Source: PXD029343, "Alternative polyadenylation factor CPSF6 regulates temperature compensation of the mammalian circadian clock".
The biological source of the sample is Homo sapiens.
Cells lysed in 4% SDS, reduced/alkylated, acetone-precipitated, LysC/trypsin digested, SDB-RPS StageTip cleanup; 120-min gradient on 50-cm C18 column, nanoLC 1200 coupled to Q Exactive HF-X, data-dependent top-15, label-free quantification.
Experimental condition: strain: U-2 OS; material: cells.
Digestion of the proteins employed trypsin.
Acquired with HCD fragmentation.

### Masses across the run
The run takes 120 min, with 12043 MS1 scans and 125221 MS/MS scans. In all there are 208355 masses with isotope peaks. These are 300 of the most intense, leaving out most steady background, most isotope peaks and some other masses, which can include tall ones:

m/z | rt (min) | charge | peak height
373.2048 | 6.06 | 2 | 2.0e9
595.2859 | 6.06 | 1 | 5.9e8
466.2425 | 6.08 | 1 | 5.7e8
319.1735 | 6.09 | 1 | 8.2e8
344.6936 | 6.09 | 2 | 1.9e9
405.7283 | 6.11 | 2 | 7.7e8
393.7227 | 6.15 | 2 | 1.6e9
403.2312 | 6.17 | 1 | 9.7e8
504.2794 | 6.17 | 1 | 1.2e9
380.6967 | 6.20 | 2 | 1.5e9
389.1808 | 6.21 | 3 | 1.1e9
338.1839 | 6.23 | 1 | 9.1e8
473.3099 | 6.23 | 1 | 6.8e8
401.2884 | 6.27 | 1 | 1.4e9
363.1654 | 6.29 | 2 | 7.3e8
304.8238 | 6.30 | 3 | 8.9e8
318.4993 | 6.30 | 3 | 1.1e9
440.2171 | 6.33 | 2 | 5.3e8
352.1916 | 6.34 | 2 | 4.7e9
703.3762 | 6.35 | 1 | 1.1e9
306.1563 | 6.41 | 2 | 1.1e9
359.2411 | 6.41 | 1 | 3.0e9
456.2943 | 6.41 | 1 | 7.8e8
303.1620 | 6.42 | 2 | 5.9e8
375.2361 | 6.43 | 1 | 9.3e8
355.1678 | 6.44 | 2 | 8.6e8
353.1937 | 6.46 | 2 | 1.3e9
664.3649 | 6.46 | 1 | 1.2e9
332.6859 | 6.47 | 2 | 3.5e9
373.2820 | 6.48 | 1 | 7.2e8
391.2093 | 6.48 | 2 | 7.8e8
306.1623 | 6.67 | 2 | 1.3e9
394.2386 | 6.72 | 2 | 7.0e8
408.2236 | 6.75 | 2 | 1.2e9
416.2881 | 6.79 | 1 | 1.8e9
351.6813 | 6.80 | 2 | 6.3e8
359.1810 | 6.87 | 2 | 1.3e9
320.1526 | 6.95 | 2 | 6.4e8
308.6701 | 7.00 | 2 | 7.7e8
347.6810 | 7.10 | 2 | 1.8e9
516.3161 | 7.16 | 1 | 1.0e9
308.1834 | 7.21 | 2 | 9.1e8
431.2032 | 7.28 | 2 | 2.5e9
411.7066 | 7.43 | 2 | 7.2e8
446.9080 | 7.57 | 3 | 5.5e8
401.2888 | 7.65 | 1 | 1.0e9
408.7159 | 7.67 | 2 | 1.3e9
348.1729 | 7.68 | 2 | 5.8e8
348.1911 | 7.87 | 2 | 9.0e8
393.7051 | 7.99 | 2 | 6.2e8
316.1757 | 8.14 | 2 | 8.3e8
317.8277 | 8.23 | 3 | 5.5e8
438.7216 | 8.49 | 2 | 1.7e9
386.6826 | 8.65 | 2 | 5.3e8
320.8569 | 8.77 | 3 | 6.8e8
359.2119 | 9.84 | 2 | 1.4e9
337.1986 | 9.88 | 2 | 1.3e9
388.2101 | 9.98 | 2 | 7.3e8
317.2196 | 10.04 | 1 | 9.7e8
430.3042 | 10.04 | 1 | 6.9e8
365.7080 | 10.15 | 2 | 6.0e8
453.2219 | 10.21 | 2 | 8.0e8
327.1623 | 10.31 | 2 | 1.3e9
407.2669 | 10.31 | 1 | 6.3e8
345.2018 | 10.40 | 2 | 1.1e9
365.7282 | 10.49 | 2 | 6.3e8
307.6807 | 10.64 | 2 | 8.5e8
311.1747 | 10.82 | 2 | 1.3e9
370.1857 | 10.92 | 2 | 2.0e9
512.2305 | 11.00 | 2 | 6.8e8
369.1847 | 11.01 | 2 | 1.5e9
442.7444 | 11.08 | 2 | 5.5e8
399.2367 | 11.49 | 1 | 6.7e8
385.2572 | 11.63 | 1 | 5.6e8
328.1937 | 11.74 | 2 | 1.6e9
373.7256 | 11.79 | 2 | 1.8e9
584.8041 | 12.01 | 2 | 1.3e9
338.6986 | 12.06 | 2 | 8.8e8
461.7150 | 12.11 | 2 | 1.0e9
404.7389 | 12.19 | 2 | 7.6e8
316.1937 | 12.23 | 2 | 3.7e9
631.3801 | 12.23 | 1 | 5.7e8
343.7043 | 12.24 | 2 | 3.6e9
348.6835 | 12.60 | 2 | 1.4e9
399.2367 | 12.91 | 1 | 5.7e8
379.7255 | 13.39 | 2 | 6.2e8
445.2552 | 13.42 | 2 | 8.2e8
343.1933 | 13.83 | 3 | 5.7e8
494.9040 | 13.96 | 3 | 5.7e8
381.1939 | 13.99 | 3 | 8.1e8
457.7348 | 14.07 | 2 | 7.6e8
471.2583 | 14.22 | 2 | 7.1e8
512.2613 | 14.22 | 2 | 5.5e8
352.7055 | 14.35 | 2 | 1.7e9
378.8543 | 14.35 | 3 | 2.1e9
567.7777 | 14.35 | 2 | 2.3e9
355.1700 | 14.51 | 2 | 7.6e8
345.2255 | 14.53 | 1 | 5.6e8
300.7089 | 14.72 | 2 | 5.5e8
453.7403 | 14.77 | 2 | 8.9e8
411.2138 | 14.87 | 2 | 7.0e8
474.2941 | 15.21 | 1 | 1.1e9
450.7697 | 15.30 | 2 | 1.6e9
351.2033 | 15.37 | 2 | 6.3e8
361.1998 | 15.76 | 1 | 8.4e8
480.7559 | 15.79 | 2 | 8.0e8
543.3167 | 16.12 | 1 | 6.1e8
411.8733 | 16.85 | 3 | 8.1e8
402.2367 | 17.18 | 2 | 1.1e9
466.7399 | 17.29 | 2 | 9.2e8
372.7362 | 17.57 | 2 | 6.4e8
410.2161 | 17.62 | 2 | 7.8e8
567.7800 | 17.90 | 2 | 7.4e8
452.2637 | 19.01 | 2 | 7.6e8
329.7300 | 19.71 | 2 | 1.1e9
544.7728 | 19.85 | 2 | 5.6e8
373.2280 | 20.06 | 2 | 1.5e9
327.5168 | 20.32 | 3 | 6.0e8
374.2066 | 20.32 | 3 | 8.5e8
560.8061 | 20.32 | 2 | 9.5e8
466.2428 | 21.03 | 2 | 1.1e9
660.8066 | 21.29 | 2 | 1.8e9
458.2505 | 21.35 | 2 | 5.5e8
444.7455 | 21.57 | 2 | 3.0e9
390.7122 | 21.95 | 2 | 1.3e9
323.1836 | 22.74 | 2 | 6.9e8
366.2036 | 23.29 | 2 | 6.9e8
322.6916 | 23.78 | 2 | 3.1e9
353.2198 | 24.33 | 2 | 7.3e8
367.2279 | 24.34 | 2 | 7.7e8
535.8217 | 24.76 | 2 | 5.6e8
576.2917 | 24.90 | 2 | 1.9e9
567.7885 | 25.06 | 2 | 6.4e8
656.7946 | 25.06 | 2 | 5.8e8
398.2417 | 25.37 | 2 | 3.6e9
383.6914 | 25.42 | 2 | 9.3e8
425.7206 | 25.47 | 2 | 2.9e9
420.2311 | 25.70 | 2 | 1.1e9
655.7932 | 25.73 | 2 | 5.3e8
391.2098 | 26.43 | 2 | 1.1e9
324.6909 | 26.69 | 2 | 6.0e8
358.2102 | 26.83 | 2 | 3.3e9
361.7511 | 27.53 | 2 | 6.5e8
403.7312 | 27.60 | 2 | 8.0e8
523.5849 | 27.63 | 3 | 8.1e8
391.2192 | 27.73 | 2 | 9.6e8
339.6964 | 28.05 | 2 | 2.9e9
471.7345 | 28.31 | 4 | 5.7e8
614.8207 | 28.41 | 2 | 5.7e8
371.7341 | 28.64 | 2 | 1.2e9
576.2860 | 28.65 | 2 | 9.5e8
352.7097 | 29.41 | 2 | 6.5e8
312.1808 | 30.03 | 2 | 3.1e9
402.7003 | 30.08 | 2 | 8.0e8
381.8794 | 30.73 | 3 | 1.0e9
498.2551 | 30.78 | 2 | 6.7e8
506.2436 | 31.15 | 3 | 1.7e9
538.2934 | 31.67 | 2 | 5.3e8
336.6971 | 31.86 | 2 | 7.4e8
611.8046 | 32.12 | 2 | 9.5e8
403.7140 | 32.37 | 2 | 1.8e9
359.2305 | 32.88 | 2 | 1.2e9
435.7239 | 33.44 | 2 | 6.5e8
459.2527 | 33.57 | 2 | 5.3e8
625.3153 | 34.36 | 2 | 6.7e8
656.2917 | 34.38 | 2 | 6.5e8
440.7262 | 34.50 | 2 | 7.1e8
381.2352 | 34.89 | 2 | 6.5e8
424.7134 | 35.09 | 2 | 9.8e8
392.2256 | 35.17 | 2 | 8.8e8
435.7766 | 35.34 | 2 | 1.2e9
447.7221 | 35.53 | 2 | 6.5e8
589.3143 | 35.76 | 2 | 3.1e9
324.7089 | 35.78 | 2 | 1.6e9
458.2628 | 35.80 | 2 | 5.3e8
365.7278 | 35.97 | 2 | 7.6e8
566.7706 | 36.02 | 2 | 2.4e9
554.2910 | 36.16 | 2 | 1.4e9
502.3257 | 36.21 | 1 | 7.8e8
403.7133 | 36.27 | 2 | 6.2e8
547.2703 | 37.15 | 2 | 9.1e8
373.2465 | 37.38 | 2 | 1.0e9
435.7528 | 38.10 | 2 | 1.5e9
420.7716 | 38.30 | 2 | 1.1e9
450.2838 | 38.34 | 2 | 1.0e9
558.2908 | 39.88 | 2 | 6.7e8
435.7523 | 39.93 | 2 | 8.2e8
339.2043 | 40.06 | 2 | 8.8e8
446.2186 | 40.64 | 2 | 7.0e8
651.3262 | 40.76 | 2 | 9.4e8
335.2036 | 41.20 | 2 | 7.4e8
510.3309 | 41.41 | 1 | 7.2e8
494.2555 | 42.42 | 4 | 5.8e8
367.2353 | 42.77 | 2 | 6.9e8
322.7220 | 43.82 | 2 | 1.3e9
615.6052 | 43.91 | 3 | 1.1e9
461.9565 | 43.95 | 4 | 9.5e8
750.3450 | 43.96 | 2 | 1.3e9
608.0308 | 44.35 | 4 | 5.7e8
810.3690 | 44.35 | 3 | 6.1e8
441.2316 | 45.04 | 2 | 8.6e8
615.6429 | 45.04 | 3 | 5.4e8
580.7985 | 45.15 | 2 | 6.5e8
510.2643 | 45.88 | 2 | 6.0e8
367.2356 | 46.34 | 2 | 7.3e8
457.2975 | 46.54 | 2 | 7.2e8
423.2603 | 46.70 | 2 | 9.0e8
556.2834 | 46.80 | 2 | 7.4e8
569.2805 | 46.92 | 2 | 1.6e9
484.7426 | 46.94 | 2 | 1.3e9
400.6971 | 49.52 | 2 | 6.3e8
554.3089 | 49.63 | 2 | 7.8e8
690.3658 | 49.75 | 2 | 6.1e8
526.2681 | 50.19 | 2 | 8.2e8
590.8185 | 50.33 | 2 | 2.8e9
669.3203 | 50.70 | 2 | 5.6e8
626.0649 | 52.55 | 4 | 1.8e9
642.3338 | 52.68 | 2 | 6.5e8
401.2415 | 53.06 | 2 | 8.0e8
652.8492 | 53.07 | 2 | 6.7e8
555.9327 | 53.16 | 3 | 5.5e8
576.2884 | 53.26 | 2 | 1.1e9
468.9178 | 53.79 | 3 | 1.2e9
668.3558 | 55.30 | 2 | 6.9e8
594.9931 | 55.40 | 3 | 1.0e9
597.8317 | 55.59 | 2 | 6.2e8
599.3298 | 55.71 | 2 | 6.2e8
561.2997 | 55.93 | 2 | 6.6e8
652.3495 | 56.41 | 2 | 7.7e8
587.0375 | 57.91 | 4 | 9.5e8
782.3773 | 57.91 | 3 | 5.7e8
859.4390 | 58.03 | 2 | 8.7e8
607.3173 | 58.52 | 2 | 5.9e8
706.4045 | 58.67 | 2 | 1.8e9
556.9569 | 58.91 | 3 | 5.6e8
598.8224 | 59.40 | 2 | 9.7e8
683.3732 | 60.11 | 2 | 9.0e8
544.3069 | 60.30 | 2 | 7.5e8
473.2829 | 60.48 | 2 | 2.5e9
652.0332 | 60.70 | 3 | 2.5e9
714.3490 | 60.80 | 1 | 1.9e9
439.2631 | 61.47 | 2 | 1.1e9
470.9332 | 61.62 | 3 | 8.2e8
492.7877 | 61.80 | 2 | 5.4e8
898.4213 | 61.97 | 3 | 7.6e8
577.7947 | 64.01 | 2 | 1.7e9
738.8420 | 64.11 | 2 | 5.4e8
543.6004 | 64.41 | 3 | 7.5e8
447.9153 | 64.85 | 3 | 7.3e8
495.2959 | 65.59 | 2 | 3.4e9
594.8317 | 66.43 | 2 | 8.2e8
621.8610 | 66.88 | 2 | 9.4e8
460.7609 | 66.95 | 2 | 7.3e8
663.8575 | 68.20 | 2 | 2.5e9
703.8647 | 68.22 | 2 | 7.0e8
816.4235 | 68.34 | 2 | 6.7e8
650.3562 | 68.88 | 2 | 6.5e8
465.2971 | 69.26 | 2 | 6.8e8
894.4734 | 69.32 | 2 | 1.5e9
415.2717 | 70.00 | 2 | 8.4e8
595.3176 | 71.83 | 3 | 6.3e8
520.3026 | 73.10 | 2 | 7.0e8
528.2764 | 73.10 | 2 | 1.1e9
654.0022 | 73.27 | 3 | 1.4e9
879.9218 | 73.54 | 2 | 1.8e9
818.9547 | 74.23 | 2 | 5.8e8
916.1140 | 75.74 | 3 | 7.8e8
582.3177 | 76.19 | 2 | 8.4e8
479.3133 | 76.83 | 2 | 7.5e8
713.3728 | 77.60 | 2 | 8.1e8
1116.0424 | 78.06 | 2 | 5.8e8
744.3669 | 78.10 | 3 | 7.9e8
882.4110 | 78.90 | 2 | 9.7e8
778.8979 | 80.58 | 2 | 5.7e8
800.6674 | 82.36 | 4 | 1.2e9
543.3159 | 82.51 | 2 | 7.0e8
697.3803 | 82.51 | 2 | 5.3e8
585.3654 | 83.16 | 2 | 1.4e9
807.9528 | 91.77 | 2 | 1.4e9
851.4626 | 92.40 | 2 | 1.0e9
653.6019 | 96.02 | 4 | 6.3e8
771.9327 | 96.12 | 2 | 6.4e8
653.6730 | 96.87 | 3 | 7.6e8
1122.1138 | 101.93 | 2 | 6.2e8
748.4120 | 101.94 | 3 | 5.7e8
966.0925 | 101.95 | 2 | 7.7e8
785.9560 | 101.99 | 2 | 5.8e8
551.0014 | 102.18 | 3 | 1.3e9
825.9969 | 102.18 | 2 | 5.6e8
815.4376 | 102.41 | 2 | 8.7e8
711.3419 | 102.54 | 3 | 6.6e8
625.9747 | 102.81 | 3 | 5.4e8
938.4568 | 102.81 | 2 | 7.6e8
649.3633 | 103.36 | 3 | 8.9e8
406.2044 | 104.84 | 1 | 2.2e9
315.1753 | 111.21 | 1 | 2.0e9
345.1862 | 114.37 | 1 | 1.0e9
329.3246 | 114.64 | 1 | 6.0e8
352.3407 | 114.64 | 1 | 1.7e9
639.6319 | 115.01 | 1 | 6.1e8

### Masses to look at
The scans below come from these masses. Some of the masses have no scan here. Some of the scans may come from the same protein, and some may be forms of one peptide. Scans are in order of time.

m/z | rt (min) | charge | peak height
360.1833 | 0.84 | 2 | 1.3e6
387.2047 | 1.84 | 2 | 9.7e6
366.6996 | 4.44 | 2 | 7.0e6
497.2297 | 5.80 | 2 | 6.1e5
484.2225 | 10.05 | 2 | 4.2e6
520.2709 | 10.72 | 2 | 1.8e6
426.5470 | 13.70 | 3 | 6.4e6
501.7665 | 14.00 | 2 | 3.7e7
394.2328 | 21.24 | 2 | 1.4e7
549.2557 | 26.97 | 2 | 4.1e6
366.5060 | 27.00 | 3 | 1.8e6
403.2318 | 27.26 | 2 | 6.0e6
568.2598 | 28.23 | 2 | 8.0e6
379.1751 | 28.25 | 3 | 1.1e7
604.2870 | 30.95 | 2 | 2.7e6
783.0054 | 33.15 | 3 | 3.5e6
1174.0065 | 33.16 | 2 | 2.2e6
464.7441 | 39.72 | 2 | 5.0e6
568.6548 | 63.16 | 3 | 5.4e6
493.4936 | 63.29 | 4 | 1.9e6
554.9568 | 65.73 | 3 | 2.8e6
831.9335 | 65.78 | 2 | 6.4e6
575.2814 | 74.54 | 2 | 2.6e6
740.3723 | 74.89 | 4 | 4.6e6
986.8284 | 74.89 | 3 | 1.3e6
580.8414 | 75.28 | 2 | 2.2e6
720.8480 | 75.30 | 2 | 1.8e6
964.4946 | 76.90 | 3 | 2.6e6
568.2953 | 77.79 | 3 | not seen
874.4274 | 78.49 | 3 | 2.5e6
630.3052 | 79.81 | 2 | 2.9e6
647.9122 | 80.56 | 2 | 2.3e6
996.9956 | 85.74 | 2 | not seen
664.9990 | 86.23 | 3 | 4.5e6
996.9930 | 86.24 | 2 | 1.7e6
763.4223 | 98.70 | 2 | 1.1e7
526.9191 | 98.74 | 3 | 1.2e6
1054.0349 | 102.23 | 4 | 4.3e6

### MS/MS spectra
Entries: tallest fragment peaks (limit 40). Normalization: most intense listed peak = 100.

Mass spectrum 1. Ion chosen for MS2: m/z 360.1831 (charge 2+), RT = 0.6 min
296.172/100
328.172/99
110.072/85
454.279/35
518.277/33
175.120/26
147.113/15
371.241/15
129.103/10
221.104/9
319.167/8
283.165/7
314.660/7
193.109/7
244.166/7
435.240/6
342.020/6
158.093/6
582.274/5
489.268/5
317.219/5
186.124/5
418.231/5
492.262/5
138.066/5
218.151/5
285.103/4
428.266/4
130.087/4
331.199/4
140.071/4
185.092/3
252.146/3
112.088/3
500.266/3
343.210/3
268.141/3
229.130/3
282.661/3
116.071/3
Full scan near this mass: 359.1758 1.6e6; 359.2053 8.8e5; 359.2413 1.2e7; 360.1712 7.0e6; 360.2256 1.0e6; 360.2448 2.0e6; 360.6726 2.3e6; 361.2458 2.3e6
What each peak is: y1 (147.113); y1-H2O (129.103); y2 (244.166); y5 (489.268); y4 (418.231); y1-NH3 (130.087); y3 (331.199)
Best candidate: ETASSPK, probability 0.90
Source protein: Cancer/testis antigen family 45 member A1 (CT45A1, Q5HYN5) (or a close relative)

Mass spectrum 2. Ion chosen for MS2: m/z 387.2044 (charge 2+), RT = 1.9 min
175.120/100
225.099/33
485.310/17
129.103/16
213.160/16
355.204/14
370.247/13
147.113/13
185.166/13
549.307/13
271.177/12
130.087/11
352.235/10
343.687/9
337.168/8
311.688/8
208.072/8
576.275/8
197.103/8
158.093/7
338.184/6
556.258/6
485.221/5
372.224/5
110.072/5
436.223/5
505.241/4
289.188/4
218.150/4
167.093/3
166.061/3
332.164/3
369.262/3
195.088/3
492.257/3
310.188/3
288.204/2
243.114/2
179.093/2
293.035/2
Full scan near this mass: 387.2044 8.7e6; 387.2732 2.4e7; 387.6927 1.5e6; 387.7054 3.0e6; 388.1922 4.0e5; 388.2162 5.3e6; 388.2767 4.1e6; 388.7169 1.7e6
What each peak is: b2 (225.099); y5-CH4SO (485.310); y1-H2O (129.103); precursor-CH4SO++ (355.204); y1 (147.113); y5 (549.307); y3-H2O (271.177); y1-NH3 (130.087); y6++ (343.687); y6-CH4SO++ (311.688); a2 (197.103); b3 (338.184); b5 (556.258); b4 (485.221); y4-CH4SO (372.224); H immonium (110.072); y4 (436.223); y3 (289.188); y2 (218.150); int(IM(ox)A) (332.164); b5-CH4SO (492.257); a3 (310.188); b4++ (243.114)
Best candidate: SHIM(ox)AAK, probability 0.99
Source protein: T-complex protein 1 subunit epsilon (CCT5, P48643)

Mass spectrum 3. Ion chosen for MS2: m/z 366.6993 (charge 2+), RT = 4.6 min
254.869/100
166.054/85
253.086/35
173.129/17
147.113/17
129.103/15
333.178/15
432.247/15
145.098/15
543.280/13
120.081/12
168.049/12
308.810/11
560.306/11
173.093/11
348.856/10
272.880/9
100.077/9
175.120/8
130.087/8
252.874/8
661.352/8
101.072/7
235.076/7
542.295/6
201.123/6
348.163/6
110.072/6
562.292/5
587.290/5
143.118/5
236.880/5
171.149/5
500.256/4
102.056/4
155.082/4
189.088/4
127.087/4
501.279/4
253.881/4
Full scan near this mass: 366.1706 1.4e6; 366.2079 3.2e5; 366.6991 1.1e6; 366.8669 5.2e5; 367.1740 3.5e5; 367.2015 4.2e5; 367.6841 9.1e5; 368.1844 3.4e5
What each peak is: y1 (147.113); y1-H2O (129.103); y3 (333.178); y4 (432.247); a2 (145.098); y5-NH3 (543.280); y5 (560.306); b2 (173.093); y1-NH3 (130.087); y6 (661.352); Q immonium (101.072); y5-H2O (542.295); E immonium (102.056); b2-H2O (155.082)
Best candidate: ATQVGEK, probability 0.99
Source protein: Vasodilator-stimulated phosphoprotein (VASP, P50552)

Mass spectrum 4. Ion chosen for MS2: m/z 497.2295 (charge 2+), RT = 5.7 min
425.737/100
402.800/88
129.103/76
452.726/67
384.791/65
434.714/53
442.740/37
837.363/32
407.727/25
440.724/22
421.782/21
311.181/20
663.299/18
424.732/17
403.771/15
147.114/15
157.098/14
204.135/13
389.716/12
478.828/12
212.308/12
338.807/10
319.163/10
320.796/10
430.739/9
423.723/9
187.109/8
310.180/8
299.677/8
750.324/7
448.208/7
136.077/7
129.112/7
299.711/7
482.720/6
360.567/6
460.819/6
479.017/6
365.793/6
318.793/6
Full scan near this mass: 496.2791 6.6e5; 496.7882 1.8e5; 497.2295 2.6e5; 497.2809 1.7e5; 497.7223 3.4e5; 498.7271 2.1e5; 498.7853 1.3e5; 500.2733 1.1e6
What each peak is: a2 (129.103); y8 (837.363); y6 (663.299); y1 (147.114); b2 (157.098); y2 (204.135); y3 (319.163); y2-NH3 (187.109); y7 (750.324); y4 (448.208)
Best candidate: GVSSSQEN(deam)GK, probability 0.99
Source protein: Cell adhesion molecule 4 (CADM4, Q8NFZ8)

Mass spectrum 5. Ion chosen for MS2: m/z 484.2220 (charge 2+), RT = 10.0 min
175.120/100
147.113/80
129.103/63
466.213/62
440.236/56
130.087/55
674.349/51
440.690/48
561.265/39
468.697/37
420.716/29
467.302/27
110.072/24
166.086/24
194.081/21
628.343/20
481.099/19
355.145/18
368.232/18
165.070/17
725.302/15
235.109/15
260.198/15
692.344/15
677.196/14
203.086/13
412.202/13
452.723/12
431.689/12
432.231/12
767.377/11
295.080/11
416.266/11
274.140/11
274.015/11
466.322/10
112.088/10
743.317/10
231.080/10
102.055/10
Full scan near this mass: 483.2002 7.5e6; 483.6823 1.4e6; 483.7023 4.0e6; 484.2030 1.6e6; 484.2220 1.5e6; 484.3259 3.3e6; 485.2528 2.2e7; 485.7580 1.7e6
What each peak is: y1 (175.120); y5-CH4SO (628.343); y5 (692.344); y3 (416.266); R-NH3 immonium (112.088); E immonium (102.055)
Best candidate: M(ox)QEM(ox)LQR, probability 0.90
Source protein: Septin-5 (SEPTIN5, Q99719)

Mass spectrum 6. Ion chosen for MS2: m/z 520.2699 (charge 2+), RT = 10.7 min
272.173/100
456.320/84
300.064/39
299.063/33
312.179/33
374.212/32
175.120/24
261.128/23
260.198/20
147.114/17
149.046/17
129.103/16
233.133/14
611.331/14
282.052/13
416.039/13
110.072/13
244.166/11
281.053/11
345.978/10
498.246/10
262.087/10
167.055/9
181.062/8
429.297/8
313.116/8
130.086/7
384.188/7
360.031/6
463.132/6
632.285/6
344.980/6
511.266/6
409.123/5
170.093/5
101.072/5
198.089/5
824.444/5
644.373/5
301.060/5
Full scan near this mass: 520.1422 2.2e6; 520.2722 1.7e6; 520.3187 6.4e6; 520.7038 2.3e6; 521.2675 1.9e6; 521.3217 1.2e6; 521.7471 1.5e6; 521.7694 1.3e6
What each peak is: y2 (312.179); y1 (175.120); y5 (611.331); H immonium (110.072); y4 (498.246); b3-NH3 (313.116); precursor-H2O++ (511.266); a1 (101.072); b2-H2O (198.089); y7 (824.444)
Best candidate: QSNVIADHR, probability 0.99
Source protein: YLP motif-containing protein 1 (YLPM1, P49750)

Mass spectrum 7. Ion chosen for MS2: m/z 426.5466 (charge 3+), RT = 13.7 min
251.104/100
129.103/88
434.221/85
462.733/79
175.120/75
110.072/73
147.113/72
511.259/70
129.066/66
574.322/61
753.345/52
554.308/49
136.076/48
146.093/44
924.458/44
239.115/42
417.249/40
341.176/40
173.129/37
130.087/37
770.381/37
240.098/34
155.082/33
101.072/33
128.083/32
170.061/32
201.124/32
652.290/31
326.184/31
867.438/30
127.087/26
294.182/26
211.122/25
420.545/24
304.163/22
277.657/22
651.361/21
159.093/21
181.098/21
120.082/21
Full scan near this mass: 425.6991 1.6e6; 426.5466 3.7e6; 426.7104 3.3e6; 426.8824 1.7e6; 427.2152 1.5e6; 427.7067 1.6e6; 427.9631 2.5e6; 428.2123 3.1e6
What each peak is: y7++ (434.221); y8++ (462.733); y1 (175.120); H immonium (110.072); y9++ (511.259); y4 (554.308); y8 (924.458); b2-H2O (239.115); y3 (417.249); y9+++ (341.176); y6 (770.381); b2-NH3 (240.098); int(PG) (155.082); a1 (101.072); a3 (326.184); y7 (867.438); int(PG-CO) (127.087); precursor-H2O+++ (420.545); y2 (304.163); y4++ (277.657)
Best candidate: QQPGPSEHIER, probability 0.99
Source protein: Vasodilator-stimulated phosphoprotein (VASP, P50552)

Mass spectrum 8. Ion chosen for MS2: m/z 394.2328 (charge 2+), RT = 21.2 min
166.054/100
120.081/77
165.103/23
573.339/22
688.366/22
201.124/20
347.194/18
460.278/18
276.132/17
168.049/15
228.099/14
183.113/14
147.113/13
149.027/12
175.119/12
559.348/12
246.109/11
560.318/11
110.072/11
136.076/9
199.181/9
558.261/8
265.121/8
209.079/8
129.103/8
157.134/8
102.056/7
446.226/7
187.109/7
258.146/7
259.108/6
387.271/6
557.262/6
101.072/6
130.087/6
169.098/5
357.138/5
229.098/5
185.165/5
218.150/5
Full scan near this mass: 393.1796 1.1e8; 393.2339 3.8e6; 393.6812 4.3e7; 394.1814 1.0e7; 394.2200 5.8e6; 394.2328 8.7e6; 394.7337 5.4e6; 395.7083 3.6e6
What each peak is: a2 (201.124); y3 (347.194); y4 (460.278); y1 (147.113); y5 (559.348); y1-H2O (129.103); a1 (102.056); y2-H2O (258.146); y1-NH3 (130.087)
Best candidate: EVVLAEK, probability 0.85

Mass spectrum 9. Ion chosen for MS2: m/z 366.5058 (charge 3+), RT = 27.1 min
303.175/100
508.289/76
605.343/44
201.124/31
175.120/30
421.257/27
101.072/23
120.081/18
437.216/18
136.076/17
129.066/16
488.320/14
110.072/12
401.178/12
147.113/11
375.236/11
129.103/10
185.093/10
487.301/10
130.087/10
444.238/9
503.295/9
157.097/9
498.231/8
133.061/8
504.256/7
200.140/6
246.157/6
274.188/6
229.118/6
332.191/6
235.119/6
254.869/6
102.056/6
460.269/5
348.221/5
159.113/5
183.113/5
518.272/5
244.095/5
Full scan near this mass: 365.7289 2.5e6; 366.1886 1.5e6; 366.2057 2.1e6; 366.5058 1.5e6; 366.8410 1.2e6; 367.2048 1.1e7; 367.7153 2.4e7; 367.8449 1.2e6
What each peak is: y1 (175.120); F immonium (120.081); y3 (437.216); Y immonium (136.076); b3 (401.178); b4 (498.231); E immonium (102.056)
Best candidate: DREPYFDR, probability 0.99
Source protein: YLP motif-containing protein 1 (YLPM1, P49750)

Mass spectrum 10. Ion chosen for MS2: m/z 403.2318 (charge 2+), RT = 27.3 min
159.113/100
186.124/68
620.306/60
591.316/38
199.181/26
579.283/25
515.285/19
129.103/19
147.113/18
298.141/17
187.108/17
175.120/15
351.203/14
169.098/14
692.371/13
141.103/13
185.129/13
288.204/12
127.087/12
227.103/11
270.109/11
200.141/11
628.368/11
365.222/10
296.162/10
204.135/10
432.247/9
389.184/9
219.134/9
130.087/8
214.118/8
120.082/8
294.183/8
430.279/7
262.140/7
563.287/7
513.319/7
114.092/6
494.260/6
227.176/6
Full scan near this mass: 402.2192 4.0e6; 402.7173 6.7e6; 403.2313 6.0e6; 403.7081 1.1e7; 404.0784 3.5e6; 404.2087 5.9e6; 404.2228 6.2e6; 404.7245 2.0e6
What each peak is: a2 (199.181); y5 (579.283); y5-CH4SO (515.285); y1-H2O (129.103); y1 (147.113); y6 (692.371); y6-CH4SO (628.368); y4 (432.247); y1-NH3 (130.087); y2 (262.140); b2 (227.176)
Best candidate: IIM(ox)GLDK, probability 0.99
Source protein: Nuclear cap-binding protein subunit 2 (NCBP2, P52298)

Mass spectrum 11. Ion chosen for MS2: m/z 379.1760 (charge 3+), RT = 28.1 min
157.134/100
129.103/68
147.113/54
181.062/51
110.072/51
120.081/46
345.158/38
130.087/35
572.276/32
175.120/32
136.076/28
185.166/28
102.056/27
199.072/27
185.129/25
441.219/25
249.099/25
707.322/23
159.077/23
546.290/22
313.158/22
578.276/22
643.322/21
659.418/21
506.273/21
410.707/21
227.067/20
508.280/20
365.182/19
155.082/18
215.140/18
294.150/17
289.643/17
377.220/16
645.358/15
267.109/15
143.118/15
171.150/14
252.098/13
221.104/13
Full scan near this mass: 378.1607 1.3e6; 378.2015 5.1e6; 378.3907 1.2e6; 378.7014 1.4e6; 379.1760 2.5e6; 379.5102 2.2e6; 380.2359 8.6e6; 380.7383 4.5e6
What each peak is: y1-H2O (129.103); y1 (147.113); H immonium (110.072); F immonium (120.081); y5-H2O++ (345.158); y1-NH3 (130.087); a1 (102.056); y3 (441.219); y5 (707.322); y4 (578.276); y5-CH4SO (643.322); y6++ (410.707); b2-H2O (227.067); y2 (294.150); y4++ (289.643); y3-CH4SO (377.220)
Best candidate: EDAIEHFM(ox)K, probability 0.99
Source protein: Poly [ADP-ribose] polymerase 1 (PARP1, P09874)

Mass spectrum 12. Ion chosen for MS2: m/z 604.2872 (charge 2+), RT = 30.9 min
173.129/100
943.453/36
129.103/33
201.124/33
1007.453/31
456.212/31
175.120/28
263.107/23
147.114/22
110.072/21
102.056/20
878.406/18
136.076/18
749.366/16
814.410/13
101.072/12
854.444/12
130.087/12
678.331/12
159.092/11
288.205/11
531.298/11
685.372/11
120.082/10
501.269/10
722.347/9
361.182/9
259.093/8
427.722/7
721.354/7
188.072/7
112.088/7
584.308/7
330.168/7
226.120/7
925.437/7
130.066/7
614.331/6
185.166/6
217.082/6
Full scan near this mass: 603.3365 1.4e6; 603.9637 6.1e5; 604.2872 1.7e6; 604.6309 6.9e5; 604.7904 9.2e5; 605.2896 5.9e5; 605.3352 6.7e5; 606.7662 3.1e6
What each peak is: a2 (173.129); y8-CH4SO (943.453); b2 (201.124); y8 (1007.453); y1 (175.120); E immonium (102.056); y7 (878.406); y6 (749.366); y7-CH4SO (814.410); y5 (678.331); y2 (288.205); y4 (531.298); y6-CH4SO (685.372); int(EE) (259.093); R-NH3 immonium (112.088); b3 (330.168); y5-CH4SO (614.331)
Best candidate: SIEEAM(ox)NEIR, probability 0.99
Source protein: Sperm-associated antigen 7 (SPAG7, O75391)

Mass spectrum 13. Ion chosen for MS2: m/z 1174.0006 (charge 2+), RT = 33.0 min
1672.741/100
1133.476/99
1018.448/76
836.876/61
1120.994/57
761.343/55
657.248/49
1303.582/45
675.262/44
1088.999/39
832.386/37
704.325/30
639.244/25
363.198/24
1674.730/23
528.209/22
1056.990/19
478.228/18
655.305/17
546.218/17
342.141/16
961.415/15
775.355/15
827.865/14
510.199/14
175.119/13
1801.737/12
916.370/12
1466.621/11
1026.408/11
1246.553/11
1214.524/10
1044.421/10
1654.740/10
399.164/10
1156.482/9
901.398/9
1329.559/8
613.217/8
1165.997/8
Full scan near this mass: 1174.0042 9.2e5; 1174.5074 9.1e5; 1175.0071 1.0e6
What each peak is: y17 (1672.741); y11 (1133.476); y10 (1018.448); y17++ (836.876); y7 (761.343); b8-H2O (657.248); y13 (1303.582); b8 (675.262); y8 (832.386); y6 (704.325); y3 (363.198); b7-H2O (528.209); y4 (478.228); b7 (546.218); b5-H2O (342.141); y9 (961.415); y17-H2O++ (827.865); y1 (175.119); b11 (916.370); b12-H2O (1026.408); y12 (1246.553); b14 (1214.524); b12 (1044.421); y17-H2O (1654.740); b6-H2O (399.164); y18++ (901.398); b15 (1329.559)
Best candidate: SGGGTGEEPGSQGLN(deam)GEAGPEDSTR, probability 0.99
Source protein: Protein phosphatase 1G (PPM1G, O15355)

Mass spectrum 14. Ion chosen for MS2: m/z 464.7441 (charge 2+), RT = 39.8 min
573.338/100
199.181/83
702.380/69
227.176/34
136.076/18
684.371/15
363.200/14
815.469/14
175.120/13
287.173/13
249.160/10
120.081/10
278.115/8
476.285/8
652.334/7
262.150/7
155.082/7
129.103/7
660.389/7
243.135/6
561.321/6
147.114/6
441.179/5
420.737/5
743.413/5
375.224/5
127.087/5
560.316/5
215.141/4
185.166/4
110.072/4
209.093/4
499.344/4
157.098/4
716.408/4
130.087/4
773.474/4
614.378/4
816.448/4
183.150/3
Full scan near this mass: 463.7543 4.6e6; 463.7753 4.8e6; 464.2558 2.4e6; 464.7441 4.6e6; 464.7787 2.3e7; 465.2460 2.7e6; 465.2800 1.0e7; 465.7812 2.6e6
What each peak is: Y immonium (136.076); a3 (363.200); a2 (249.160); y5 (652.334); y1-H2O (129.103); y1 (147.114); y3 (375.224); y1-NH3 (130.087)
Best candidate: IYNYLDK, probability 0.30; else LYNYLDK, probability 0.05
The sequence fits with Ile and with Leu.
Source protein: ATP-dependent clpX-like chaperone, mitochondrial (CLPX, O76031) (or a close relative), if the peptide is right

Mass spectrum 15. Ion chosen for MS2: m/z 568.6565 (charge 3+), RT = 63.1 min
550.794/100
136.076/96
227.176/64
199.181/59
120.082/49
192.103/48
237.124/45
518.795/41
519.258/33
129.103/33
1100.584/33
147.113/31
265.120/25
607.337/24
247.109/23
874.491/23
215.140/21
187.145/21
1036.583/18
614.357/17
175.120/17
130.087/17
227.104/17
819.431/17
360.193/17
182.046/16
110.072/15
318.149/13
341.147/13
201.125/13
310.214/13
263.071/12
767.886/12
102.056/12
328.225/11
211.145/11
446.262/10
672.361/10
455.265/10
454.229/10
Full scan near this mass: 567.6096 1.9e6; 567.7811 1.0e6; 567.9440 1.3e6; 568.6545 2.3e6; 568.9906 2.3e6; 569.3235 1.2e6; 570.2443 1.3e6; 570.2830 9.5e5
What each peak is: y9++ (550.794); Y immonium (136.076); int(II) (227.176); int(II-CO) (199.181); a2 (237.124); y9-CH4SO++ (518.795); y4 (519.258); y1-H2O (129.103); y9 (1100.584); y1 (147.113); b2 (265.120); y10++ (607.337); b2-H2O (247.109); y7 (874.491); int(TI) (215.140); int(TI-CO) (187.145); y9-CH4SO (1036.583); y1-NH3 (130.087); int(PE) (227.104); b3-H2O (360.193); int(PEN) (341.147); int(TII-H2O) (310.214); E immonium (102.056); int(TII) (328.225); int(IP) (211.145); y4-CH4SO (455.265); int(IPEN) (454.229)
Best candidate: YTIIIPENLKPQM(ox)K, probability 0.90
Source protein: Cytoplasmic aconitate hydratase (ACO1, P21399)

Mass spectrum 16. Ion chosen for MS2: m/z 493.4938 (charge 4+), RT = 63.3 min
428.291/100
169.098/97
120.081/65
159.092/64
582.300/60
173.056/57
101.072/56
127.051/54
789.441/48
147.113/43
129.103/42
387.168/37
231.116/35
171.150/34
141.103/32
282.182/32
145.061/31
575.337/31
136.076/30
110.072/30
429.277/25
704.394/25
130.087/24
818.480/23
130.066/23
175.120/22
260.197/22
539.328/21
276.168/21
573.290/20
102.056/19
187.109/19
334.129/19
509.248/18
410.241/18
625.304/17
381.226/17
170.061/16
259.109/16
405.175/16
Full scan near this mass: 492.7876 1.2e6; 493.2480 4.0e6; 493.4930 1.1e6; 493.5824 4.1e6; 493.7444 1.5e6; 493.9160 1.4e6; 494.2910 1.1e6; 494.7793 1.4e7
What each peak is: F immonium (120.081); W immonium (159.092); Q immonium (101.072); y1 (147.113); y1-H2O (129.103); b3-H2O (387.168); Y immonium (136.076); H immonium (110.072); y1-NH3 (130.087); a1 (102.056); y10-H2O++ (625.304); y3 (381.226); b2-H2O (259.109); b3 (405.175)
Best candidate: EFQLWEEQLHSYPHK, probability 0.60
Source protein: YLP motif-containing protein 1 (YLPM1, P49750), if the peptide is right

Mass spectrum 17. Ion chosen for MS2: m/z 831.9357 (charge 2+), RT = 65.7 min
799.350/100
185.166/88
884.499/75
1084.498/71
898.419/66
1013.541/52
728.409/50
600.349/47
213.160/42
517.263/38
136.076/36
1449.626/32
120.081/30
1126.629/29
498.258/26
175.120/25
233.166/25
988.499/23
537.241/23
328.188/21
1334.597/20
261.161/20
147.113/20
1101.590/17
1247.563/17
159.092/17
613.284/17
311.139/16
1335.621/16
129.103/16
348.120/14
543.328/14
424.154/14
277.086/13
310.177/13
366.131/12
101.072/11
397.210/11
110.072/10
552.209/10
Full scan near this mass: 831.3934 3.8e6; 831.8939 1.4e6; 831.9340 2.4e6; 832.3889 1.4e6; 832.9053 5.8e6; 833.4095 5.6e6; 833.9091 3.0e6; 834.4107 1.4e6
What each peak is: y9 (884.499); y10 (1013.541); y7 (728.409); y6 (600.349); F immonium (120.081); y11 (1126.629); y1 (175.120); a2 (233.166); b4 (537.241); b2 (261.161); y5 (543.328); int(FEM(ox)) (424.154); Q immonium (101.072)
Best candidate: IFEM(ox)LEGVQGPTAVR, probability 0.99
Source protein: Cancer/testis antigen family 45 member A1 (CT45A1, Q5HYN5) (or a close relative)

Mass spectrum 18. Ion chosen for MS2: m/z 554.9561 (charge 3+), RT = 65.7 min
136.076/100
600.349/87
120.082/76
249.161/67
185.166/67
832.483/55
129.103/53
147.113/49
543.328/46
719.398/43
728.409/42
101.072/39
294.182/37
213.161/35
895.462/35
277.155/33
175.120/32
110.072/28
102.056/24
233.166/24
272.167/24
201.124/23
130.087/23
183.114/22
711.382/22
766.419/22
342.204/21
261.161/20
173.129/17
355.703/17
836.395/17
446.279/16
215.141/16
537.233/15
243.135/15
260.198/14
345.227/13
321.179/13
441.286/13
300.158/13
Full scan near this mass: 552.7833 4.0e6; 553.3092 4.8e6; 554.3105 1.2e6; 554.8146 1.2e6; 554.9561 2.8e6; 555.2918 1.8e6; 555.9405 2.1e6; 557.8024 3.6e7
Same neutral mass as scan 17, in a different charge state and at about the same time. Recurring here: scan 17's b2, y1, y5, y6 and y7.
What each peak is: y6 (600.349); F immonium (120.082); y5 (543.328); y7 (728.409); Q immonium (101.072); y1 (175.120); E immonium (102.056); a2 (233.166); y5++ (272.167); y7-NH3 (711.382); b2 (261.161); y7-H2O++ (355.703); b7 (836.395); y4 (446.279); y3 (345.227); int(LEG) (300.158)
Best candidate: IFEM(ox)LEGVQGPTAVR, probability 0.99
Source protein: Cancer/testis antigen family 45 member A1 (CT45A1, Q5HYN5) (or a close relative)

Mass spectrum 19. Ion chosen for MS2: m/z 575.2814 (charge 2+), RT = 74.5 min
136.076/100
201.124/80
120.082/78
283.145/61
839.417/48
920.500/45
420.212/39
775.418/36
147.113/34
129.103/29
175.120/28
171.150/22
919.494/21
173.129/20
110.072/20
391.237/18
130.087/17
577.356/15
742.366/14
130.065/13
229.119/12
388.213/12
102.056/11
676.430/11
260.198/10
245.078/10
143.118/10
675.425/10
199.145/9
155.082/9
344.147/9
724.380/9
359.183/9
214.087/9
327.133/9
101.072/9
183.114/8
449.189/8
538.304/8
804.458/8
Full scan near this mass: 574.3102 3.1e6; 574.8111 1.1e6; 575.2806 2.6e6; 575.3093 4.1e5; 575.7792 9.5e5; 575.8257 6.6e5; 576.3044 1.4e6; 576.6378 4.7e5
What each peak is: Y immonium (136.076); F immonium (120.082); a2 (283.145); y7 (839.417); y7++ (420.212); y7-CH4SO (775.418); y1 (147.113); y1-H2O (129.103); y3 (391.237); y1-NH3 (130.087); y6 (742.366); y7-CH4SO++ (388.213); int(PG) (155.082); int(FPGM(ox)) (449.189); y4 (538.304)
Best candidate: YFPGM(ox)FPFK, probability 0.99
Source protein: Scavenger receptor class B member 1 (SCARB1, Q8WTV0)

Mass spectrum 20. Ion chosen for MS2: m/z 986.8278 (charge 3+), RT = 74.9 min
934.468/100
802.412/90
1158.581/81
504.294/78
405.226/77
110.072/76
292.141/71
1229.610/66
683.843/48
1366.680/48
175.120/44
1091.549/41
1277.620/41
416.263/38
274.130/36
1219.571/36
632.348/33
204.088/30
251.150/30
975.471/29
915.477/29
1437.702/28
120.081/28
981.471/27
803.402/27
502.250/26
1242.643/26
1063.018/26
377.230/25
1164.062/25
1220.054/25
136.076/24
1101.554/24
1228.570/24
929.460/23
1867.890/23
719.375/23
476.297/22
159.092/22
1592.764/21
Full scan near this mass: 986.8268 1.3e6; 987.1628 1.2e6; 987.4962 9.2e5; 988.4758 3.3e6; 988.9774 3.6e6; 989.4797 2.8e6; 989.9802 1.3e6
What each peak is: y17++ (934.468); y7 (802.412); y11 (1158.581); b5 (504.294); b4 (405.226); H immonium (110.072); b3 (292.141); y12 (1229.610); y13++ (683.843); y13 (1366.680); y1 (175.120); b11 (1091.549); y24++ (1277.620); y3 (416.263); b3-H2O (274.130); y23-NH3++ (1219.571); b6 (632.348); int(HL) (251.150); b10-NH3 (975.471); y8 (915.477); y14 (1437.702); F immonium (120.081); y15-H2O++ (803.402); int(PFWA) (502.250); y20++ (1063.018); a4 (377.230); y22++ (1164.062); y10 (1101.554); b18++ (929.460); y17 (1867.890); b7 (719.375); a5 (476.297); W immonium (159.092); b15 (1592.764)
Best candidate: GPHLVQSDGTVPFWAHAGN(deam)AIPSSDQIR, probability 0.95
Source protein: Protein ERGIC-53 (LMAN1, P49257)

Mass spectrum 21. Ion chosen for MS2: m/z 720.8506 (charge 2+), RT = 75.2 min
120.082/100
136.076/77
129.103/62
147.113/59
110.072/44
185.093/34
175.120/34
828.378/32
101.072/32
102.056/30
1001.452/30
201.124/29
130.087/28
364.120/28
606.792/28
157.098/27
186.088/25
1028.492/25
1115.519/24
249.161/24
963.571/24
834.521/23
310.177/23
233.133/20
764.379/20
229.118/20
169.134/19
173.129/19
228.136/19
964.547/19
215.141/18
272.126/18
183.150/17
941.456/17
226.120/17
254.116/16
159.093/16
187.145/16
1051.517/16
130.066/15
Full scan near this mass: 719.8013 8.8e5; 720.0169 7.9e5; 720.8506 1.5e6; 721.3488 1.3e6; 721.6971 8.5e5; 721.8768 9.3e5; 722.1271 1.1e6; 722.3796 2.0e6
What each peak is: F immonium (120.082); y1-H2O (129.103); y1 (147.113); y6 (828.378); a2 (201.124); y1-NH3 (130.087); y10++ (606.792); y8 (1028.492); y9 (1115.519); y6-CH4SO (764.379); b2 (229.118); int(PSS) (272.126); y7 (941.456); int(PSS-H2O) (254.116); W immonium (159.093)
Best candidate: IDPSSLSFNM(ox)WK, probability 0.99
Source protein: Scavenger receptor class B member 1 (SCARB1, Q8WTV0)

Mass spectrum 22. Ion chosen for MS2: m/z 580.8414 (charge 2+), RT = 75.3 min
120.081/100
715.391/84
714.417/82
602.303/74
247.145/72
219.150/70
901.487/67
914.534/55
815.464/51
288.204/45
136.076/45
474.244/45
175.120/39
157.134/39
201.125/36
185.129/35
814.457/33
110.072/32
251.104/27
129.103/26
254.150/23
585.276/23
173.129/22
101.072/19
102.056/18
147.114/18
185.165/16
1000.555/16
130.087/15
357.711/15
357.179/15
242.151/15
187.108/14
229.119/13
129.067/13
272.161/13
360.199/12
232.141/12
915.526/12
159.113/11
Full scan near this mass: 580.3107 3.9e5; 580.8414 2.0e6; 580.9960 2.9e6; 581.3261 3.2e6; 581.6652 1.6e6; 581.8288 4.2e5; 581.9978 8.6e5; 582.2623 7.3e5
What each peak is: F immonium (120.081); y6 (714.417); b2 (247.145); a2 (219.150); y8 (914.534); y7 (815.464); y2 (288.204); y1 (175.120); y6++ (357.711)
Best candidate: VFVTPLTDLR, probability 0.99
Source protein: DNA mismatch repair protein Msh2 (MSH2, P43246)

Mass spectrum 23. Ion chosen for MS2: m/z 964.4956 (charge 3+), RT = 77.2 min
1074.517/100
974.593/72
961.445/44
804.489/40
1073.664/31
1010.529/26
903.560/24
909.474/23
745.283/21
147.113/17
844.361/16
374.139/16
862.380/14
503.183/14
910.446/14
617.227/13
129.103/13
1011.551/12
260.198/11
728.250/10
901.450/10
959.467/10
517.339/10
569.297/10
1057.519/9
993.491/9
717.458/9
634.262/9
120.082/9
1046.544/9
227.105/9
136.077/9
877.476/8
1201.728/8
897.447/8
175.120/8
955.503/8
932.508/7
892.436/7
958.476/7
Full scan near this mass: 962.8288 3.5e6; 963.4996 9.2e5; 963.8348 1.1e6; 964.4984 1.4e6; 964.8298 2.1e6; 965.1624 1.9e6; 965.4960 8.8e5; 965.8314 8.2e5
What each peak is: b10 (1074.517); y10 (974.593); b9 (961.445); y8 (804.489); y11 (1073.664); b10-CH4SO (1010.529); y9 (903.560); y17++ (909.474); int(PEM(ox)ENQ) (745.283); y1 (147.113); b8-H2O (844.361); int(PEM(ox)) (374.139); b8 (862.380); int(PEM(ox)E) (503.183); int(PEM(ox)EN) (617.227); y1-H2O (129.103); y2 (260.198); y5 (517.339); b10-NH3 (1057.519); y7 (717.458); a10 (1046.544); int(PE) (227.105); y17-CH4SO++ (877.476); y12 (1201.728); b9-CH4SO (897.447); precursor-H2O+++ (958.476)
Best candidate: KGEQM(ox)NSAVLPEM(ox)ENQVAVSSLSAVIK, probability 0.90
Source protein: DNA mismatch repair protein Msh2 (MSH2, P43246)

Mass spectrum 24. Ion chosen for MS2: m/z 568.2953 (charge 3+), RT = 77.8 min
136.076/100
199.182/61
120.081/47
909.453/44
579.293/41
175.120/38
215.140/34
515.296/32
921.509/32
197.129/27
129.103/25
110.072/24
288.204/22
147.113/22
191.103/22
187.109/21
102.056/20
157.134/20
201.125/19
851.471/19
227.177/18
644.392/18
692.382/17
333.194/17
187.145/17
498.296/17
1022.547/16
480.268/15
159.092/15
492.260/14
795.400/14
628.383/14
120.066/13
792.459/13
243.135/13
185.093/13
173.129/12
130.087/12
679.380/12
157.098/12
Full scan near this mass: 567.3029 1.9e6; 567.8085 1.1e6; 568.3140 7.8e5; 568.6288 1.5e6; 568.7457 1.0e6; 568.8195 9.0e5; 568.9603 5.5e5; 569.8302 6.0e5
What each peak is: Y immonium (136.076); y8-NH3 (909.453); y5 (579.293); y1 (175.120); a2 (215.140); y5-CH4SO (515.296); y2 (288.204); E immonium (102.056); y6 (692.382); y4 (492.260); y6-CH4SO (628.383); b2 (243.135)
Best candidate: LEAQAYTAYLSGM(ox)LR, probability 0.90
Source protein: Signal recognition particle subunit SRP68 (SRP68, Q9UHB9)

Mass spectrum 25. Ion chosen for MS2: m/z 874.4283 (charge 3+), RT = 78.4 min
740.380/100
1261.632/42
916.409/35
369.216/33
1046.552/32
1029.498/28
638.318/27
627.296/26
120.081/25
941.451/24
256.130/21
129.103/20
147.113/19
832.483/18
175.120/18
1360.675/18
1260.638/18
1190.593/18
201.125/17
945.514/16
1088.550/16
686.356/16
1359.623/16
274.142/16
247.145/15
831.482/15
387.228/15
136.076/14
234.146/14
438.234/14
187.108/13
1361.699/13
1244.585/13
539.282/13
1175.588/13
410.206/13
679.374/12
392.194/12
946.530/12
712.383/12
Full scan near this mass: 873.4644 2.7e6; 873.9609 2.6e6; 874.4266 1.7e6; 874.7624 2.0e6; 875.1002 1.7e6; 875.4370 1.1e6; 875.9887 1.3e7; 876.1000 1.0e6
What each peak is: b7 (740.380); y8 (916.409); y9 (1029.498); int(PPSQLD) (638.318); b6 (627.296); F immonium (120.081); y17++ (941.451); y1-H2O (129.103); y1 (147.113); b13-NH3 (1360.675); y6 (686.356); y12 (1359.623); y2 (234.146); y4 (438.234); y11 (1244.585); y5 (539.282); int(PPSQ) (410.206); y7-H2O++ (392.194); a7 (712.383)
Best candidate: LM(ox)TGHAIPPSQLDSQIDDFTGFSK, probability 0.90
Source protein: Cancer/testis antigen family 45 member A1 (CT45A1, Q5HYN5) (or a close relative)

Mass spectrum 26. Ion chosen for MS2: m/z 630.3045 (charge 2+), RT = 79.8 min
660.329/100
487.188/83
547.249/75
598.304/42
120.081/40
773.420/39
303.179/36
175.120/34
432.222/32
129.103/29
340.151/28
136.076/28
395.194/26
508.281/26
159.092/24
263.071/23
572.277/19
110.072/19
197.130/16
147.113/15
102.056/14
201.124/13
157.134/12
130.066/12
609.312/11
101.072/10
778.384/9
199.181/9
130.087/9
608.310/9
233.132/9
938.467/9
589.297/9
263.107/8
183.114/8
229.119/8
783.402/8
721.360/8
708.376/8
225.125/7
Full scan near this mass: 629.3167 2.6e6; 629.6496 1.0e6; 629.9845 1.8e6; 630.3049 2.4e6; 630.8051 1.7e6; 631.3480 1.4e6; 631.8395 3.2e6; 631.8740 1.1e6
What each peak is: y5 (660.329); b4 (487.188); y4 (547.249); precursor-CH4SO++ (598.304); y6 (773.420); y2 (303.179); y1 (175.120); y3 (432.222); b3 (340.151); int(DM(ox)) (263.071); a2 (197.130); E immonium (102.056); int(LD-CO) (201.124); Q immonium (101.072); int(LD) (229.119); b2 (225.125)
Best candidate: (pyro)-QLDM(ox)ILDEQR, probability 0.99
Source protein: Protein ERGIC-53 (LMAN1, P49257)

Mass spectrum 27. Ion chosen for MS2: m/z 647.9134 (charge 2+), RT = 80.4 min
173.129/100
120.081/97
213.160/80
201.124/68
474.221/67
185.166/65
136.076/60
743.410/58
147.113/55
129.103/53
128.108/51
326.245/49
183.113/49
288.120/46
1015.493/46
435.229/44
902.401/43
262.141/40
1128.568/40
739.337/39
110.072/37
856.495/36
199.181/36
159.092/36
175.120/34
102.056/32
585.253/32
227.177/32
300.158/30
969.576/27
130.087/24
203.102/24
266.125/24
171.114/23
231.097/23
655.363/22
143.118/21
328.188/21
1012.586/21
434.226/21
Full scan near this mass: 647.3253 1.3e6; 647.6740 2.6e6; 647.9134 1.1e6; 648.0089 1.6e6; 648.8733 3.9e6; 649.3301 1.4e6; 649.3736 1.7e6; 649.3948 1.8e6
What each peak is: b2 (213.160); a2 (185.166); y8 (743.410); y1 (147.113); y1-H2O (129.103); b3 (326.245); y9 (856.495); y10 (969.576); y1-NH3 (130.087)
Best candidate: VLILLGGNALSPK, probability 0.90
Source protein: MAD2L1-binding protein (MAD2L1BP, Q15013)
Probably mixed in: VTEGLVDVILYHQPDDK, charge 3, m/z 647.67; its peaks: b2 (201.124); y2 (262.141); y4 (474.221); y6 (739.337); y7 (902.401); y8 (1015.493); y9 (1128.568)

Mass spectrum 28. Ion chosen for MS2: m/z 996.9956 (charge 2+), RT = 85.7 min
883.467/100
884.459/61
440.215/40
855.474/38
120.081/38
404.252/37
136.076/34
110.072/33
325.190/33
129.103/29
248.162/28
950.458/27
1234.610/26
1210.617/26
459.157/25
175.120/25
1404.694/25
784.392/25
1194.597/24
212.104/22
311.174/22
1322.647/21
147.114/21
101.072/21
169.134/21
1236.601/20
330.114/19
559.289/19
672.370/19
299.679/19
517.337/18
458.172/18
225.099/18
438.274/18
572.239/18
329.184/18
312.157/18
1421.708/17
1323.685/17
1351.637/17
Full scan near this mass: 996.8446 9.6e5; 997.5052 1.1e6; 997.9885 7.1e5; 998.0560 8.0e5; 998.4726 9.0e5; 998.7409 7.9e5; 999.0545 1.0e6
What each peak is: y8 (950.458); y11 (1234.610); b4-NH3 (459.157); y1 (175.120); y13 (1404.694); b2-CH4SO (212.104); a1 (101.072); b3-NH3 (330.114); b4-H2O (458.172); b5-NH3 (572.239)
Best candidate: QM(ox)AEIAVNAVLTVADM(ox)ER, probability 0.60
Source protein: T-complex protein 1 subunit epsilon (CCT5, P48643), if the peptide is right

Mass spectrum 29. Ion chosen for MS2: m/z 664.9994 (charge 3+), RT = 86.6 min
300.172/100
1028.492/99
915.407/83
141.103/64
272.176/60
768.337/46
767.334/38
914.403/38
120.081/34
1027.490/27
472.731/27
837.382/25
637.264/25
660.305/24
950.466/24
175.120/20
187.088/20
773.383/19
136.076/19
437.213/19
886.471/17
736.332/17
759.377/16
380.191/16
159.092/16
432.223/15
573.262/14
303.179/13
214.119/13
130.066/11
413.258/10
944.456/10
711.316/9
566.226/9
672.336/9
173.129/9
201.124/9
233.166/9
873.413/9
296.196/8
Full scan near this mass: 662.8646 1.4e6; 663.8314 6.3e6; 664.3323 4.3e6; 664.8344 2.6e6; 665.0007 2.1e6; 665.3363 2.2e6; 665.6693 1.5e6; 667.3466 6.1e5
What each peak is: y7 (837.382); y5 (637.264); b6 (660.305); y8 (950.466); y1 (175.120); y7-CH4SO (773.383); y8-CH4SO (886.471); y6 (736.332); b7 (759.377); y5-CH4SO (573.262); b9 (944.456); y4 (566.226); y6-CH4SO (672.336); b8 (873.413)
Best candidate: QM(ox)AEIAVNAVLTVADM(ox)ER, probability 0.99
Source protein: T-complex protein 1 subunit epsilon (CCT5, P48643)
Probably mixed in: LWLFGYDEQR, charge 2, m/z 663.83; its peaks: b2 (300.172); y2 (303.179); b3 (413.258); y3 (432.223); y6 (767.334); y7 (914.403); y8 (1027.490)

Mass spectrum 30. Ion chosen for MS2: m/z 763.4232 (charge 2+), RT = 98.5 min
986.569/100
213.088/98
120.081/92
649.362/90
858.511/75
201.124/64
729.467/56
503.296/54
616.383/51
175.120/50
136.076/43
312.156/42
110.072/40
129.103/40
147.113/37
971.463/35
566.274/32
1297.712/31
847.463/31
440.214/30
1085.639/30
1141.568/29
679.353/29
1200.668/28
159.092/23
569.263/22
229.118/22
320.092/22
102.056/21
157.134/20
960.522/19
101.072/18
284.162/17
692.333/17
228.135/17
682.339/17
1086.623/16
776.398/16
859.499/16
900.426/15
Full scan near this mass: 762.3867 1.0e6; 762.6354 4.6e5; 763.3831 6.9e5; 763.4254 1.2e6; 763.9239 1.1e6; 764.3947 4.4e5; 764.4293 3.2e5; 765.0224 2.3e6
What each peak is: y8 (986.569); int(PD) (213.088); y11++ (649.362); y7 (858.511); a2 (201.124); y6 (729.467); y4 (503.296); y5 (616.383); y1 (175.120); int(PDV) (312.156); y11 (1297.712); int(PDVQ) (440.214); y9 (1085.639); y10 (1200.668); int(PDVQE) (569.263); b2 (229.118); E immonium (102.056); Q immonium (101.072); int(VQ) (228.135)
Best candidate: DLPDVQELITQVR, probability 0.99
Source protein: Signal recognition particle subunit SRP68 (SRP68, Q9UHB9)

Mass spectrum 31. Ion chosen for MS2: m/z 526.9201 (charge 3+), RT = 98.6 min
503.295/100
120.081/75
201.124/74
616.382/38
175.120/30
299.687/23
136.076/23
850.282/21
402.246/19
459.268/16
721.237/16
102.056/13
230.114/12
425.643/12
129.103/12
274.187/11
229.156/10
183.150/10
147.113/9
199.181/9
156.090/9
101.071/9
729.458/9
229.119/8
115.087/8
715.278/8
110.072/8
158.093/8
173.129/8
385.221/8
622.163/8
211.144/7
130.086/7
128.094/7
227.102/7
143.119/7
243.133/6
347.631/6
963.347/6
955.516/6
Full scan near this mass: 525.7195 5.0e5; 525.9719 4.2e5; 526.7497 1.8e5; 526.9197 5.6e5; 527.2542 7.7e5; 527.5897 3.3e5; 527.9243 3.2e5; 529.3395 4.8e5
Against scan 30, the neutral mass is about 52.91 Da heavier. Shared peaks include scan 30's b2, y1, y4, y5 and y6.
What each peak is: y4 (503.295); a2 (201.124); y5 (616.382); y1 (175.120); y5-H2O++ (299.687); b7 (850.282); y3 (402.246); b6 (721.237); E immonium (102.056); int(TQ) (230.114); y2 (274.187); int(LP-CO) (183.150); Q immonium (101.071); y6 (729.458); b2 (229.119); y1-NH3 (158.093); y3-NH3 (385.221); int(LP) (211.144); int(EL) (243.133)
Best candidate: DLPDVQELITQVR with an iron(III) ion in place of three protons (+52.911 Da) (unlocalised), probability 0.90
Source protein: Signal recognition particle subunit SRP68 (SRP68, Q9UHB9)

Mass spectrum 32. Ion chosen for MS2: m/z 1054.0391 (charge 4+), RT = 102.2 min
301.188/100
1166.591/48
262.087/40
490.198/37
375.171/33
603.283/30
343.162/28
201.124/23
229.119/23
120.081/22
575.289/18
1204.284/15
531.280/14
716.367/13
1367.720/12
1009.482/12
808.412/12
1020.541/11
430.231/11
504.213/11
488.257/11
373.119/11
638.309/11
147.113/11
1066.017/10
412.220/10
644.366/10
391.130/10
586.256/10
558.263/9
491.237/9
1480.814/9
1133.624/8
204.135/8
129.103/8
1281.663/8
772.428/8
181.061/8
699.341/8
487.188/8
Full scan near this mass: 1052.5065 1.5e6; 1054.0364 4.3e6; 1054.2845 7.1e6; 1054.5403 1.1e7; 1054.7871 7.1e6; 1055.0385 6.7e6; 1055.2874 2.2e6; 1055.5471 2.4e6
What each peak is: y3 (301.188); y34+++ (1166.591); int(NM(ox)) (262.087); b4 (490.198); int(NM(ox)I) (375.171); b5 (603.283); b3 (343.162); a2 (201.124); b2 (229.119); F immonium (120.081); a5 (575.289); y35+++ (1204.284); y5 (531.280); b6 (716.367); y12 (1367.720); y9 (1020.541); y4 (430.231); int(ENM(ox)I) (504.213); int(NM(ox)II) (488.257); int(ENM(ox)-H2O) (373.119); int(PAQGHF) (638.309); y1 (147.113); y4-H2O (412.220); y6 (644.366); int(ENM(ox)) (391.130); b5-NH3 (586.256); int(PAQGH) (491.237); y13 (1480.814); y10 (1133.624); y2 (204.135); y1-H2O (129.103); y7 (772.428); b6-NH3 (699.341)
Best candidate: VENM(ox)IIPAQGHFGISAATGGLADDHDVLSFLTFQLTEPGK, probability 0.90
Source protein: Protein ERGIC-53 (LMAN1, P49257)

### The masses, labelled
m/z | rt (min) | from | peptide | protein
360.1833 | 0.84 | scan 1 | ETASSPK | CT45A1 (or a close relative)
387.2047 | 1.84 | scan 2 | SHIM(ox)AAK | CCT5
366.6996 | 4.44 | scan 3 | ATQVGEK | VASP
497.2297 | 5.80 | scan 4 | GVSSSQEN(deam)GK | CADM4
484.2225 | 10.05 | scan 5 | M(ox)QEM(ox)LQR | SEPTIN5
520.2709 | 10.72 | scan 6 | QSNVIADHR | YLPM1
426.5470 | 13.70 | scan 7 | QQPGPSEHIER | VASP
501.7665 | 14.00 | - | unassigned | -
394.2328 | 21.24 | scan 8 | EVVLAEK | -
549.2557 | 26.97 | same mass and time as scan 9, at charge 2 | DREPYFDR | YLPM1
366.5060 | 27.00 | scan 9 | DREPYFDR | YLPM1
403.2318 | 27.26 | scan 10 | IIM(ox)GLDK | NCBP2
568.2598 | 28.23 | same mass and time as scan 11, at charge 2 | EDAIEHFM(ox)K | PARP1
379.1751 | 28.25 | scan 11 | EDAIEHFM(ox)K | PARP1
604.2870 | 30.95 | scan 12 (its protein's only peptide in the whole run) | SIEEAM(ox)NEIR | SPAG7 (rests on one peptide)
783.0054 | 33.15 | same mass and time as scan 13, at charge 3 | SGGGTGEEPGSQGLN(deam)GEAGPEDSTR | PPM1G
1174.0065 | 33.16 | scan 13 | SGGGTGEEPGSQGLN(deam)GEAGPEDSTR | PPM1G
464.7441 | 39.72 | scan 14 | IYNYLDK (only a guess) | CLPX (or a close relative), if the peptide is right
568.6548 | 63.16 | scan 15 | YTIIIPENLKPQM(ox)K | ACO1
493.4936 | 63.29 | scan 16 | EFQLWEEQLHSYPHK (uncertain) | YLPM1, if the peptide is right
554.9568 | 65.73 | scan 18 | IFEM(ox)LEGVQGPTAVR | CT45A1 (or a close relative)
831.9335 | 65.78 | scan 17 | IFEM(ox)LEGVQGPTAVR | CT45A1 (or a close relative)
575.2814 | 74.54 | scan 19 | YFPGM(ox)FPFK | SCARB1
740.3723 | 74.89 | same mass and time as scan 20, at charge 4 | GPHLVQSDGTVPFWAHAGN(deam)AIPSSDQIR | LMAN1
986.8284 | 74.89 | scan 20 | GPHLVQSDGTVPFWAHAGN(deam)AIPSSDQIR | LMAN1
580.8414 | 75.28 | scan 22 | VFVTPLTDLR | MSH2
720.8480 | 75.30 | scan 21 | IDPSSLSFNM(ox)WK | SCARB1
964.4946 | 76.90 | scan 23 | KGEQM(ox)NSAVLPEM(ox)ENQVAVSSLSAVIK | MSH2
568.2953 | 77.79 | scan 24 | LEAQAYTAYLSGM(ox)LR | SRP68
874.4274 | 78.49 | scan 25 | LM(ox)TGHAIPPSQLDSQIDDFTGFSK | CT45A1 (or a close relative)
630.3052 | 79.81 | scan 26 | (pyro)-QLDM(ox)ILDEQR | LMAN1
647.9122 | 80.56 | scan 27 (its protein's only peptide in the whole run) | VLILLGGNALSPK | MAD2L1BP (rests on one peptide)
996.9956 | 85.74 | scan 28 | QM(ox)AEIAVNAVLTVADM(ox)ER (uncertain) | CCT5, if the peptide is right
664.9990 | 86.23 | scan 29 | QM(ox)AEIAVNAVLTVADM(ox)ER | CCT5
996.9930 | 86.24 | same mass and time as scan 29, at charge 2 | QM(ox)AEIAVNAVLTVADM(ox)ER | CCT5
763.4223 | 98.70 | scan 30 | DLPDVQELITQVR | SRP68
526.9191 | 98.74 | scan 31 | DLPDVQELITQVR with an iron(III) ion in place of three protons (+52.911 Da) (unlocalised) | SRP68
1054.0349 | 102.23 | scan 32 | VENM(ox)IIPAQGHFGISAATGGLADDHDVLSFLTFQLTEPGK | LMAN1

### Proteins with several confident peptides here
- Scans 1, 17, 18 and 25: 3 peptides of Cancer/testis antigen family 45 member A1 (CT45A1, Q5HYN5). These scans cover residues 58-81, 111-117 and 144-158 of its 189 residues. Each could also come from a close relative.
- Scans 2 and 29: 2 peptides of T-complex protein 1 subunit epsilon (CCT5, P48643). These scans cover residues 36-42 and 184-201 of its 541 residues. Scan 28 may belong here too.
- Scans 3 and 7: 2 peptides of Vasodilator-stimulated phosphoprotein (VASP, P50552). These scans cover residues 144-154 and 277-283 of its 380 residues.
- Scans 6 and 9: 2 peptides of YLP motif-containing protein 1 (YLPM1, P49750). These scans cover residues 1691-1707 of its 2146 residues. Scan 16 may belong here too.
- Scans 19 and 21: 2 peptides of Scavenger receptor class B member 1 (SCARB1, Q8WTV0). These scans cover residues 46-57 and 194-202 of its 552 residues.
- Scans 20, 26 and 32: 3 peptides of Protein ERGIC-53 (LMAN1, P49257). These scans cover residues 54-81, 233-272 and 351-360 of its 510 residues.
- Scans 22 and 23: 2 peptides of DNA mismatch repair protein Msh2 (MSH2, P43246). These scans cover residues 249-275 and 435-444 of its 934 residues.
- Scans 24, 30 and 31: 2 peptides of Signal recognition particle subunit SRP68 (SRP68, Q9UHB9). These scans cover residues 184-198 and 509-521 of its 627 residues.